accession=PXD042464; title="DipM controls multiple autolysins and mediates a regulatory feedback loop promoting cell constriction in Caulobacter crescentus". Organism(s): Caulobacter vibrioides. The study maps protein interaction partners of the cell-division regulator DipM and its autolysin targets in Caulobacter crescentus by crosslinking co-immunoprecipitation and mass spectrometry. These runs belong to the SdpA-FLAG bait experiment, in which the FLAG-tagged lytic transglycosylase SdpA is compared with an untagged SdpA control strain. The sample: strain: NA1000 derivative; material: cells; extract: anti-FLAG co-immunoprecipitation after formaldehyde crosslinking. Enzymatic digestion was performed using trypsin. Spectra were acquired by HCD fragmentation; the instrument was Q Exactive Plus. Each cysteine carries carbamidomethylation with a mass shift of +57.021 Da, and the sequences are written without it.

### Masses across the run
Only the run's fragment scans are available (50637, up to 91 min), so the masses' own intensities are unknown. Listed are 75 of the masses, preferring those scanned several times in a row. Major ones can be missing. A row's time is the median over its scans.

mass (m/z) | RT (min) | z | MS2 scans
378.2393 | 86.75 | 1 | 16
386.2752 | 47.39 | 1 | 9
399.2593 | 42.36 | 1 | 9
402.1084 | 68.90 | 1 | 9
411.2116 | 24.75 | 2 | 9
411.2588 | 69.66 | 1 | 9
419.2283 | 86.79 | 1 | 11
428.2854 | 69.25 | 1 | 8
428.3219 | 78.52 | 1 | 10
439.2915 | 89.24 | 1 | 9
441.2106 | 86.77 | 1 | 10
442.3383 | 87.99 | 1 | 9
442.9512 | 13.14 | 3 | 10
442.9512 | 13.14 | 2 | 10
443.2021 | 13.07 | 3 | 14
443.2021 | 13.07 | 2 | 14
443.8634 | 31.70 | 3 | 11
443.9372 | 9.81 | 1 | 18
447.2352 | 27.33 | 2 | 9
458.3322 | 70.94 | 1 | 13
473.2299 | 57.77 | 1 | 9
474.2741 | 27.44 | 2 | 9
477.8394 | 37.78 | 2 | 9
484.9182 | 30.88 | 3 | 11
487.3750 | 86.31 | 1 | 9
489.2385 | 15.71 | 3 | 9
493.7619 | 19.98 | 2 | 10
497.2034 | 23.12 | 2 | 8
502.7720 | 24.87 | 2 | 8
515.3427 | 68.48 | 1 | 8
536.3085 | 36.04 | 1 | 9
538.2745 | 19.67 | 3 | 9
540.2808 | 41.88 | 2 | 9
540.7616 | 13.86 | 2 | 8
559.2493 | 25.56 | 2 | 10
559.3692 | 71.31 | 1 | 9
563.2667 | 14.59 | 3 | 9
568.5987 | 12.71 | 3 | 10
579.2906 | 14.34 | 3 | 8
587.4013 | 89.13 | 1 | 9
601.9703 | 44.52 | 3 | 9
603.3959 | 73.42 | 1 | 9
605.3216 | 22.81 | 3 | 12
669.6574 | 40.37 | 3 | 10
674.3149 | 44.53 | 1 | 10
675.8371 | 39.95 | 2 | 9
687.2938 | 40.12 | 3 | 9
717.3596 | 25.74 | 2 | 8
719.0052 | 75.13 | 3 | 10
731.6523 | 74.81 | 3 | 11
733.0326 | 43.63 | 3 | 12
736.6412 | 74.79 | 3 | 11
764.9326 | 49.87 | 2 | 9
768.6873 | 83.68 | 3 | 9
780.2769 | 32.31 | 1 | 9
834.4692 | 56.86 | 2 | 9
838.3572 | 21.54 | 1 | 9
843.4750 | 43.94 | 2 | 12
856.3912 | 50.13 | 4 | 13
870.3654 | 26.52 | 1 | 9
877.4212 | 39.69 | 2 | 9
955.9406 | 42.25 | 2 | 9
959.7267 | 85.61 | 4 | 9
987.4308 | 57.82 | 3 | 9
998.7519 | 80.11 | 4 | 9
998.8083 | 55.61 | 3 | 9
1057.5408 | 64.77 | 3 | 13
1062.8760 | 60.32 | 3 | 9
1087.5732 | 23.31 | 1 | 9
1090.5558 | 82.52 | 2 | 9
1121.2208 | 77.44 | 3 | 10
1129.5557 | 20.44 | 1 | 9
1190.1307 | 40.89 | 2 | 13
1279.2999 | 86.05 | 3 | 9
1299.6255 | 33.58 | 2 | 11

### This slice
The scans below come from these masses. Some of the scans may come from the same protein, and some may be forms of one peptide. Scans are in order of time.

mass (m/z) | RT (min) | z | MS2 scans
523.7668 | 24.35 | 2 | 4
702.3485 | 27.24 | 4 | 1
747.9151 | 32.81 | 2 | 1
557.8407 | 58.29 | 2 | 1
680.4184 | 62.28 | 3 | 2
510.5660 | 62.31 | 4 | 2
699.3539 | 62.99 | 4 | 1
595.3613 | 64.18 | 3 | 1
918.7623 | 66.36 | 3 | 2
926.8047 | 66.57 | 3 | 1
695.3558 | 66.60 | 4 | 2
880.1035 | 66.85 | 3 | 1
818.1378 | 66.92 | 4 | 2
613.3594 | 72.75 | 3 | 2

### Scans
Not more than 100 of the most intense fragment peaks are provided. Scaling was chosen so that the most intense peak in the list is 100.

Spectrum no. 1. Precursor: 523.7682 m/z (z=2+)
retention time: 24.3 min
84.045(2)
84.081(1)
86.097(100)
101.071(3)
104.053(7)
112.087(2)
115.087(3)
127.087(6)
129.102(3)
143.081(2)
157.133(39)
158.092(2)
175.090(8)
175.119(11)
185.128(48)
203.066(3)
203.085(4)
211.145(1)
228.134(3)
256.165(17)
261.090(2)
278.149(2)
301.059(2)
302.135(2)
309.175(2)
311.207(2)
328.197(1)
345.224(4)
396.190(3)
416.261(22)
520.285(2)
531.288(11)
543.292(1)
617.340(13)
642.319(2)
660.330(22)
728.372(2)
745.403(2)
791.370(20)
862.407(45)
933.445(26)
Peptide matches:
1. IAAMEDAGIR (confidence 99%)
Peak annotations: 84.045 [imm. E-18], 86.097 [imm. L/I], 104.053 [imm. M], 112.087 [imm. R-17], 115.087 [int(AA-28)], 143.081 [int(AA)], 157.133 [a2], 158.092 [y1-17], 175.090 [int(AM-28)], 175.119 [y1], 185.128 [b2], 203.085 [int(AM)], 256.165 [b3], 261.090 [int(ME)], 328.197 [y3-17], 345.224 [y3], 396.190 [y7^2], 416.261 [y4], 531.288 [y5], 642.319 [y6-18], 660.330 [y6], 791.370 [y7], 862.407 [y8], 933.445 [y9]
Apparently also in the isolation window: SDVQPPFTR [z=2] - 203.066 [b2], 302.135 [b3], 520.285 [y4], 617.340 [y5], 745.403 [y6]

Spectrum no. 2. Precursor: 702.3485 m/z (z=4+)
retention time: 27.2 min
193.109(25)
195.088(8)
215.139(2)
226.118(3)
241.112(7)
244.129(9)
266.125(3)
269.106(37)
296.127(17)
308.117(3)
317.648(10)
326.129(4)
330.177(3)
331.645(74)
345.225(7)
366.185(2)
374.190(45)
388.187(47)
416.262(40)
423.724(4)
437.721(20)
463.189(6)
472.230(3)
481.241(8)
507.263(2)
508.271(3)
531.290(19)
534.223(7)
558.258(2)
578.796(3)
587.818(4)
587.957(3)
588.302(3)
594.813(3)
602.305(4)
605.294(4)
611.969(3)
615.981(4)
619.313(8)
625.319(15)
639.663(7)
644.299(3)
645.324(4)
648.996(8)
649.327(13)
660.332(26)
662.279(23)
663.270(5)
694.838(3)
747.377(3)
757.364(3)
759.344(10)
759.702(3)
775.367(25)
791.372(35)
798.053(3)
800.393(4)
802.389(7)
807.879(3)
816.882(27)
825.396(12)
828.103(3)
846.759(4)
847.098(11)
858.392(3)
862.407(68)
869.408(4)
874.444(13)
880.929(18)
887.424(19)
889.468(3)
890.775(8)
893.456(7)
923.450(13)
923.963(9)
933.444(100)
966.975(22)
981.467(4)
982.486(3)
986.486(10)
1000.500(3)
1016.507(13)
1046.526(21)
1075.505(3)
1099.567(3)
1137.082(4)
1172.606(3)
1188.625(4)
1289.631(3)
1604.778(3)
Relative to scan 1, the neutral mass is about 1759.84 Da heavier. Shared peaks include that scan's y3, y4, y5, y6, y7, y8 and y9.
Peptide matches:
1. HMGHAGAIVSGGKGGAEDKIAAMEDAGIR (confidence 99%)
Peak annotations: 195.088 [int(GH)], 241.112 [a2], 244.129 [int(DK)], 266.125 [int(GHA)], 269.106 [b2], 296.127 [b6^2], 308.117 [b3-18], 326.129 [b3], 330.177 [int(SGGK)], 331.645 [b7^2], 345.225 [y3], 388.187 [b8^2], 416.262 [y4], 437.721 [b9^2], 463.189 [b4], 472.230 [b10-18^2], 481.241 [b10^2], 531.290 [y5], 534.223 [b5], 587.818 [y11^2], 602.305 [b13^2], 615.981 [y19^3], 625.319 [b20^3], 645.324 [y12^2], 648.996 [b21^3], 649.327 [b21^3+i], 660.332 [y6], 662.279 [b7], 694.838 [b16^2], 757.364 [b8-18], 775.367 [b8], 791.372 [y7], 802.389 [y16^2], 807.879 [b18-18^2], 816.882 [b18^2], 846.759 [y27^3], 847.098 [y27^3+i], 862.407 [y8], 874.444 [b9], 880.929 [b19^2], 923.450 [y19^2], 933.444 [y9], 966.975 [y20^2], 1016.507 [y21^2], 1046.526 [y10], 1075.505 [b12], 1099.567 [y23-18^2], 1137.082 [y24^2], 1172.606 [y25^2], 1289.631 [y12]

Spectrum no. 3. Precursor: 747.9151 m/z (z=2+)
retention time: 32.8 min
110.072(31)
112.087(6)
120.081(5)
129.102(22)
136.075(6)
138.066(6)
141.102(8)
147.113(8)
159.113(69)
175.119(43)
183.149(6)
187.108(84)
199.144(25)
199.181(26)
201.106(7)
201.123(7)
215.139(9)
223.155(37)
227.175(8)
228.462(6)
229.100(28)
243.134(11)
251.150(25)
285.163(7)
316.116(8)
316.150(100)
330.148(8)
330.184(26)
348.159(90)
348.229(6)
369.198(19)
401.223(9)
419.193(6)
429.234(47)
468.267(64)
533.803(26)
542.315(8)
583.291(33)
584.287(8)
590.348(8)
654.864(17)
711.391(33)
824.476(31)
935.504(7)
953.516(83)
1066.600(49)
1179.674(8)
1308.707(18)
Peptide matches:
1. SVELIELKDVGHR (confidence 99%)
Peak annotations: 110.072 [imm. H], 112.087 [imm. R-17], 159.113 [a2], 175.119 [y1], 187.108 [b2], 199.181 [int(LI-28)], 215.139 [int(EL-28)], 227.175 [int(LI)], 243.134 [int(EL)], 316.150 [b3], 369.198 [y3], 429.234 [b4], 468.267 [y4], 533.803 [y9^2], 542.315 [b5], 583.291 [y5], 590.348 [y10^2], 654.864 [y11^2], 711.391 [y6], 824.476 [y7], 935.504 [y8-18], 953.516 [y8], 1066.600 [y9], 1179.674 [y10], 1308.707 [y11]

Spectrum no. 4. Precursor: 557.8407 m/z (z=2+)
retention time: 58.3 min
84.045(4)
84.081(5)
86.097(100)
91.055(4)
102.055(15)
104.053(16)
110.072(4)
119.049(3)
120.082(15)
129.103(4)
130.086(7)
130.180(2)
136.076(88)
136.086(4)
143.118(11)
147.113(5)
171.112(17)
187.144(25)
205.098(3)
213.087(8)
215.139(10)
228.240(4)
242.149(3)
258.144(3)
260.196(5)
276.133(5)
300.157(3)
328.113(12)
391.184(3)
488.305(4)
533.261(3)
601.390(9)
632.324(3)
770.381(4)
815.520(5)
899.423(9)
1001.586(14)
Peptide matches:
1. LGETLLEVLK (confidence 99%)
Peak annotations: 84.045 [imm. E-18], 84.081 [imm. K-17], 86.097 [imm. L/I], 102.055 [imm. E], 129.103 [y1-18], 130.086 [y1-17], 143.118 [a2], 147.113 [y1], 171.112 [b2], 187.144 [int(TL-28)], 215.139 [int(TL)], 260.196 [y2], 300.157 [b3], 488.305 [y4], 601.390 [y5], 815.520 [y7], 1001.586 [y9]

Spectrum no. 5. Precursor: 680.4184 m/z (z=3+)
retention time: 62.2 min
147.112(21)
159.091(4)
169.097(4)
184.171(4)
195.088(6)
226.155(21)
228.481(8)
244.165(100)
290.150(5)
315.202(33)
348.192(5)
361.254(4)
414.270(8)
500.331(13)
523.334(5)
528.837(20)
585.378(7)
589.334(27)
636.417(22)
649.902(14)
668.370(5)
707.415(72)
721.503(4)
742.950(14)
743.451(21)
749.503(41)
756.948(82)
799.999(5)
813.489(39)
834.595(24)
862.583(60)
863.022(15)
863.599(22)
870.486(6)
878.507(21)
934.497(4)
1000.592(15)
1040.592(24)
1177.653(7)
Peptide matches:
1. VRAPVLLIHGLEDVIVAPK (confidence 99%)
Peak annotations: 147.112 [y1], 169.097 [int(AP)], 195.088 [int(HG)], 226.155 [y2-18], 244.165 [y2], 315.202 [y3], 414.270 [y4], 500.331 [b9^2], 523.334 [b5], 528.837 [b10^2], 585.378 [b11^2], 589.334 [y11^2], 636.417 [b6], 649.902 [b12^2], 707.415 [b13^2], 721.503 [a7], 749.503 [b7], 756.948 [b14^2], 813.489 [b15^2], 834.595 [a8], 862.583 [b8], 863.022 [b16^2], 870.486 [y8], 1040.592 [y10], 1177.653 [y11]

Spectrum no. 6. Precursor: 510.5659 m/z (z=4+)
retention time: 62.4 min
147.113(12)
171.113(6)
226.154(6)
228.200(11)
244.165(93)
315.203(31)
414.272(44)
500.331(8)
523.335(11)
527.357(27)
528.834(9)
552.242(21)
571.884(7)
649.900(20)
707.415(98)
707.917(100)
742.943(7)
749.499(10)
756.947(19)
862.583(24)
The same neutral mass as scan 5, at another charge and at about the same time. Recurring here: that scan's b10^2, b12^2, b13^2, b14^2, y1, y2, y3 and y4.
Peptide matches:
1. VRAPVLLIHGLEDVIVAPK (confidence 99%)
Peak annotations: 147.113 [y1], 171.113 [int(GL)], 226.154 [y2-18], 244.165 [y2], 315.203 [y3], 414.272 [y4], 500.331 [b9^2], 523.335 [b5], 527.357 [y5], 528.834 [b10^2], 649.900 [b12^2], 707.415 [b13^2], 707.917 [b13^2+i], 749.499 [b7], 756.947 [b14^2], 862.583 [b8]

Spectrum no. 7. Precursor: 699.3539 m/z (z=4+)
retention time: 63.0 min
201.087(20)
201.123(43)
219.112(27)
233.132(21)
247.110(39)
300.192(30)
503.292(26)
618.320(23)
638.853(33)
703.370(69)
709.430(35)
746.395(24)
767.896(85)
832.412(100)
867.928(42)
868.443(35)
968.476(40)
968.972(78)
Peptide matches:
1. SIVM[+15.9949]IGEIGGSAEEEAAQFLKDEAKR (confidence 90%)
Peak annotations: 201.087 [int(AE)], 201.123 [b2], 247.110 [int(VM[+15.9949])], 300.192 [b3], 503.292 [y4], 618.320 [y5], 638.853 [y11^2], 703.370 [y12^2], 767.896 [y13^2], 832.412 [y14^2], 867.928 [y15^2], 968.476 [y18^2], 968.972 [y18^2+i]

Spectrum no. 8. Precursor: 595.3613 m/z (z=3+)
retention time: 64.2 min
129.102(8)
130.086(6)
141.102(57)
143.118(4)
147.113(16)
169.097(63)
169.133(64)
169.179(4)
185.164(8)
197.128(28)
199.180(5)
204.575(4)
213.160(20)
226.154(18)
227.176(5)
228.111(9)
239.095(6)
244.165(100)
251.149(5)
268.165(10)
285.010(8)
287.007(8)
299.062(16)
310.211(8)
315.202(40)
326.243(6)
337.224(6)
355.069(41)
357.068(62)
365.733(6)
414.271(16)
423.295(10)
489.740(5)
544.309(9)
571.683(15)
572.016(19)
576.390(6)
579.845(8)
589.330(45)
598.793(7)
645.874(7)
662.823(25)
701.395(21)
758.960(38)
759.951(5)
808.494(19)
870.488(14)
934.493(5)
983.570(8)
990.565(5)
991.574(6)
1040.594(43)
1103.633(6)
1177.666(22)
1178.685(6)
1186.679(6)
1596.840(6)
Against scan 5, the neutral mass is about 255.17 Da lighter. Recurring here: that scan's y1, y2, y3, y4, y8, y10, y11 and y11^2. Shifted by that mass: that scan's b5 to 268.165 (b3 here).
Peptide matches:
1. APVLLIHGLEDVIVAPK (confidence 99%)
Peak annotations: 129.102 [y1-18], 130.086 [y1-17], 141.102 [a2], 147.113 [y1], 169.097 [b2], 169.133 [int(PV-28)], 185.164 [int(VL-28)], 197.128 [int(PV)], 199.180 [int(LL-28)], 213.160 [int(VL)], 226.154 [y2-18], 227.176 [int(LL)], 244.165 [y2], 251.149 [int(IH)], 268.165 [b3], 310.211 [int(PVL)], 315.202 [y3], 326.243 [int(VLL)], 414.271 [y4], 423.295 [int(PVLL)], 571.683 [y16^3], 572.016 [y16^3+i], 589.330 [y11^2], 645.874 [y12^2], 758.960 [y14^2], 808.494 [y15^2], 870.488 [y8], 983.570 [y9], 1040.594 [y10], 1177.666 [y11]

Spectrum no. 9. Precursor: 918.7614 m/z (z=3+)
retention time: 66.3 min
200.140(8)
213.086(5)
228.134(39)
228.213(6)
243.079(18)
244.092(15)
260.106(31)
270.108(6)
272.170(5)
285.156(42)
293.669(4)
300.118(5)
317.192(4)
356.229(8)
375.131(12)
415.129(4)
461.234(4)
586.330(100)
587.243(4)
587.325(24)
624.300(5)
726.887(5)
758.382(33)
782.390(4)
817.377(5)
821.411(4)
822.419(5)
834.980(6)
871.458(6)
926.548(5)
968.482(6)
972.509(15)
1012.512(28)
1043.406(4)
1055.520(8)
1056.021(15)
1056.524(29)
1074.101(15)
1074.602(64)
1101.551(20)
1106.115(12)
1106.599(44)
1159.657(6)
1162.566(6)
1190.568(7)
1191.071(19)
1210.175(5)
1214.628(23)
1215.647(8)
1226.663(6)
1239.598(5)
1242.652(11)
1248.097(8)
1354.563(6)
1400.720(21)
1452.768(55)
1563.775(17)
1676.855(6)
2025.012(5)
Peptide matches:
1. MQDGPDSPSYLYWLETIGDPAKDR (confidence 99%)
Peak annotations: 200.140 [int(AK)], 213.086 [int(PD)], 243.079 [b2-17], 244.092 [int(QD)], 260.106 [b2], 270.108 [int(DGP)], 285.156 [y5-17^2], 293.669 [y5^2], 300.118 [int(PDS)], 375.131 [b3], 415.129 [b4-17], 586.330 [y5], 624.300 [int(PSYLY)], 758.382 [y7], 782.390 [y13^2], 871.458 [y8], 972.509 [y9], 1012.512 [y17^2], 1056.021 [y18^2], 1056.524 [y18^2+i], 1101.551 [y10], 1190.568 [y21^2], 1191.071 [y21^2+i], 1214.628 [y11], 1239.598 [y22-17^2], 1248.097 [y22^2], 1354.563 [b12], 1400.720 [y12], 1563.775 [y13], 1676.855 [y14]

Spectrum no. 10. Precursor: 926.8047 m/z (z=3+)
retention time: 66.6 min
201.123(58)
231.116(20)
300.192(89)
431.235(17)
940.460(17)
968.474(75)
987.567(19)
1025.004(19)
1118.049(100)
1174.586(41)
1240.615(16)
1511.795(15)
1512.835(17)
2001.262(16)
Against scan 7, the neutral mass is about 15.99 Da lighter. Recurring here: scan 7's b2, b3 and y18^2.
Peptide matches:
1. SIVMIGEIGGSAEEEAAQFLKDEAKR (confidence 60%)
Peak annotations: 201.123 [b2], 231.116 [int(VM)], 300.192 [b3], 431.235 [b4], 968.474 [y18^2], 1025.004 [y19^2], 1118.049 [y21^2], 1174.586 [y22^2]

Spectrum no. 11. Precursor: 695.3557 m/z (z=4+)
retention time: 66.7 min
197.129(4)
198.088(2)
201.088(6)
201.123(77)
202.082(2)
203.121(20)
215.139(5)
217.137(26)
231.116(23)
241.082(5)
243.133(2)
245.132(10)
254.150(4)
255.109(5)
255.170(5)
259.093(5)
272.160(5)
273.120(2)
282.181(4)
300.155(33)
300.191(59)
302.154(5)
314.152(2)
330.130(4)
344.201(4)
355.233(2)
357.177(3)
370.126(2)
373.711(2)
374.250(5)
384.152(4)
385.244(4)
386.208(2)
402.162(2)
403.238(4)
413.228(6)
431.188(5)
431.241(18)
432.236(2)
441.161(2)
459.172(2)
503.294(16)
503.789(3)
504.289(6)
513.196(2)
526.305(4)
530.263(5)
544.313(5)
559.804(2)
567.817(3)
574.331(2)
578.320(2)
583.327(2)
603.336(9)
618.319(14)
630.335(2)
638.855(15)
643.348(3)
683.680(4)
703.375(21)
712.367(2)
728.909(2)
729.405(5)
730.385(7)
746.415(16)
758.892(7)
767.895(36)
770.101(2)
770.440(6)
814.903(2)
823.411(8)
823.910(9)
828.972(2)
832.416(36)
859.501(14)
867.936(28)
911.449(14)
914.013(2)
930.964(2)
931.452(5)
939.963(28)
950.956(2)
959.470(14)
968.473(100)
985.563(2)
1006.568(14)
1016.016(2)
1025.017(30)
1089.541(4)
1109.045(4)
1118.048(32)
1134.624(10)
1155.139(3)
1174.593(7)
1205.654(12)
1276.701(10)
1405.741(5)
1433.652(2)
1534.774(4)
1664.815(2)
Compared with scan 7, the neutral mass is about 15.99 Da lighter. Shared peaks include scan 7's y4, y5, y11^2, y12^2, y13^2, y14^2, y15^2 and y18^2.
Peptide matches:
1. SIVMIGEIGGSAEEEAAQFLKDEAKR (confidence 99%)
Peak annotations: 201.088 [int(AE)], 201.123 [b2], 202.082 [int(GGS)], 203.121 [int(VM-28)], 215.139 [int(EI-28)], 217.137 [int(MI-28)], 231.116 [int(VM)], 241.082 [int(EE-18)], 243.133 [int(EI)], 245.132 [int(MI)], 259.093 [int(EE)], 273.120 [int(GGSA)], 282.181 [b3-18], 300.155 [int(IGE)], 300.191 [b3], 302.154 [int(MIG)], 330.130 [int(AEE)], 344.201 [int(IVM)], 357.177 [int(GEIG)], 373.711 [y6^2], 374.250 [y3], 459.172 [int(AEEE)], 503.294 [y4], 503.789 [y8^2], 526.305 [b5-18], 544.313 [b5], 567.817 [y9^2], 583.327 [b6-18], 603.336 [y10^2], 618.319 [y5], 630.335 [y11-17^2], 638.855 [y11^2], 683.680 [y19^3], 703.375 [y12^2], 712.367 [b7-18], 730.385 [b7], 746.415 [y6], 758.892 [y13-18^2], 767.895 [y13^2], 823.411 [y14-18^2], 823.910 [y14-17^2], 832.416 [y14^2], 859.501 [y7], 867.936 [y15^2], 911.449 [y16^2], 930.964 [y17-18^2], 931.452 [y17-17^2], 939.963 [y17^2], 959.470 [y18-18^2], 968.473 [y18^2], 1006.568 [y8], 1016.016 [y19-18^2], 1025.017 [y19^2], 1089.541 [y20^2], 1109.045 [y21-18^2], 1118.048 [y21^2], 1134.624 [y9], 1174.593 [y22^2], 1205.654 [y10], 1276.701 [y11], 1405.741 [y12], 1534.774 [y13]

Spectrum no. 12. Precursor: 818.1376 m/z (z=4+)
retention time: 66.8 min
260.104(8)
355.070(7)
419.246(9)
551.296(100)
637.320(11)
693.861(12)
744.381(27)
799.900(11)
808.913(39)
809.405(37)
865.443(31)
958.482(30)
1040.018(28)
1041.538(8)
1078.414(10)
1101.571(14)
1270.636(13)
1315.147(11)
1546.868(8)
Against scan 9, this peptide measures about 515.26 Da heavier. Recurring here: that scan's b2. Shifted by that mass, divided by the ion's charge: scan 9's y5 to 1101.571 (y9 here), y5^2 to 551.296 (y9^2 here), y13^2 to 1040.018 (y17^2 here).
Peptide matches:
1. MQDGPDSPSYLYWLETIGDPAKDRDMLR (confidence 90%)
Peak annotations: 260.104 [b2], 419.246 [y3], 551.296 [y9^2], 637.320 [y11^2], 693.861 [y12^2], 744.381 [y13^2], 799.900 [y14-18^2], 808.913 [y14^2], 865.443 [y15^2], 958.482 [y16^2], 1040.018 [y17^2], 1078.414 [b10], 1101.571 [y9]

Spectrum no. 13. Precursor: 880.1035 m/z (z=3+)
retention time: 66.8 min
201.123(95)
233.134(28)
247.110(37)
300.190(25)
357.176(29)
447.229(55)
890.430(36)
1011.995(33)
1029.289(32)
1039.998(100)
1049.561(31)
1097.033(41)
Relative to scan 7, this peptide measures about 156.10 Da lighter. Recurring here: that scan's b2 and b3. Shifted by that mass, divided by the ion's charge: scan 7's y18^2 to 890.430 (y17^2 here).
Peptide matches:
1. SIVM[+15.9949]IGEIGGSAEEEAAQFLKDEAK (confidence 90%)
Peak annotations: 201.123 [b2], 247.110 [int(VM[+15.9949])], 300.190 [b3], 357.176 [int(GEIG)], 447.229 [b4], 890.430 [y17^2], 1039.998 [y20^2], 1049.561 [y9]

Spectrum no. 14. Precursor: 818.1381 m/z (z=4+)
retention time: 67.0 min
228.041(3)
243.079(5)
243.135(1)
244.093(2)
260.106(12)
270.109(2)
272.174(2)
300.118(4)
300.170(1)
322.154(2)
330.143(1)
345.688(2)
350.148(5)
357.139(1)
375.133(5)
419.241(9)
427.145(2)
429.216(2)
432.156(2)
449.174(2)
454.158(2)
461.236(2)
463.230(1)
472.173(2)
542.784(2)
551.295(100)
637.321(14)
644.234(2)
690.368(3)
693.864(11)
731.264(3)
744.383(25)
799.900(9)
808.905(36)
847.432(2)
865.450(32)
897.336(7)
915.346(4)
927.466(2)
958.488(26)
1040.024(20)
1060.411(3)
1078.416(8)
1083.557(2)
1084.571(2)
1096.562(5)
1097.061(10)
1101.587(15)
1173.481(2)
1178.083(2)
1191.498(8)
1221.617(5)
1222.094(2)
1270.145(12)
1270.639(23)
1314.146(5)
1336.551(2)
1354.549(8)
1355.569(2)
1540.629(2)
Same precursor as scan 12 and at about the same time. The peaks in common include scan 12's y9^2, y11^2, y12^2, y13^2, y14^2, y15^2, y16^2 and y17^2.
Peptide matches:
1. MQDGPDSPSYLYWLETIGDPAKDRDMLR (confidence 99%)
Peak annotations: 243.079 [b2-17], 243.135 [int(LE)], 244.093 [int(QD)], 260.106 [b2], 270.109 [int(DGP)], 272.174 [int(WL-28)], 300.118 [int(PDS)], 300.170 [int(WL)], 322.154 [int(YW-28)], 345.688 [y5^2], 350.148 [int(YW)], 357.139 [int(GPDS)], 375.133 [b3], 419.241 [y3], 429.216 [int(WLE)], 432.156 [b4], 461.236 [int(PSYL)], 542.784 [y9-17^2], 551.295 [y9^2], 637.321 [y11^2], 644.234 [b6], 690.368 [y5], 693.864 [y12^2], 731.264 [b7], 744.383 [y13^2], 799.900 [y14-18^2], 808.905 [y14^2], 865.450 [y15^2], 897.336 [b9-18], 915.346 [b9], 958.488 [y16^2], 1040.024 [y17^2], 1060.411 [b10-18], 1078.416 [b10], 1083.557 [y9-18], 1084.571 [y9-17], 1096.562 [y18^2], 1097.061 [y18^2+i], 1101.587 [y9], 1173.481 [b11-18], 1178.083 [y19^2], 1191.498 [b11], 1221.617 [y20^2], 1270.145 [y21^2], 1270.639 [y21^2+i], 1336.551 [b12-18], 1354.549 [b12], 1540.629 [b13]

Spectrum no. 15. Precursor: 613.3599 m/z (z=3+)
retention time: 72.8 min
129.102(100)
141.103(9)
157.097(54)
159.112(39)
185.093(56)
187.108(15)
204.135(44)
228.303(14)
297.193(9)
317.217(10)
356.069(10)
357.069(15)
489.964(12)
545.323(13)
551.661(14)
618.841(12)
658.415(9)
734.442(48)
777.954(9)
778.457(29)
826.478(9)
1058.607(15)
Peptide matches:
1. VSPSPAKLGETLLEVLKG (confidence 90%)
Peak annotations: 159.112 [y3^2], 187.108 [b2], 204.135 [y2], 297.193 [int(PAK)], 317.217 [y3], 545.323 [y5], 658.415 [y6], 734.442 [y14^2], 777.954 [y15^2], 826.478 [y16^2], 1058.607 [y10]

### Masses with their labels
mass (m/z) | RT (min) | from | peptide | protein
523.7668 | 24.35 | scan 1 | IAAMEDAGIR | sucD
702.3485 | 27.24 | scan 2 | HMGHAGAIVSGGKGGAEDKIAAMEDAGIR | sucD
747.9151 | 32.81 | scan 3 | SVELIELKDVGHR | Acylamino-acid-releasing enzyme (A0A0H3CEH6)
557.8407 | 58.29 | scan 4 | LGETLLEVLK | sucD
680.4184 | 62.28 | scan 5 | VRAPVLLIHGLEDVIVAPK | Acylamino-acid-releasing enzyme (A0A0H3CEH6)
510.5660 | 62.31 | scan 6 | VRAPVLLIHGLEDVIVAPK | Acylamino-acid-releasing enzyme (A0A0H3CEH6)
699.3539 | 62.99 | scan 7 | SIVM[+15.9949]IGEIGGSAEEEAAQFLKDEAKR | sucD
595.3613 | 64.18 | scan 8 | APVLLIHGLEDVIVAPK | Acylamino-acid-releasing enzyme (A0A0H3CEH6)
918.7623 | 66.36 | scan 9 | MQDGPDSPSYLYWLETIGDPAKDR | Acylamino-acid-releasing enzyme (A0A0H3CEH6)
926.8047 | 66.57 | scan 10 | SIVMIGEIGGSAEEEAAQFLKDEAKR (uncertain) | sucD, if the peptide is right
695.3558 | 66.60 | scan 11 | SIVMIGEIGGSAEEEAAQFLKDEAKR | sucD
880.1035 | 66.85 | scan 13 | SIVM[+15.9949]IGEIGGSAEEEAAQFLKDEAK | sucD
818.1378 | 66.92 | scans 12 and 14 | MQDGPDSPSYLYWLETIGDPAKDRDMLR | Acylamino-acid-releasing enzyme (A0A0H3CEH6)
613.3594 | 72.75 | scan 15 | VSPSPAKLGETLLEVLKG | sucD

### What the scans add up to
- Scans 1, 2, 4, 7, 11, 13 and 15: 6 peptides of Succinate--CoA ligase [ADP-forming] subunit alpha (sucD, A0A0H3C3C4). These scans cover residues 203-228 and 248-294 of its 294 residues. Scan 10 may belong here too.
- Scans 3, 5, 6, 8, 9, 12 and 14: 5 peptides of Acylamino-acid-releasing enzyme (CCNA_03839, A0A0H3CEH6). These scans cover residues 561-588, 599-617 and 632-644 of its 667 residues.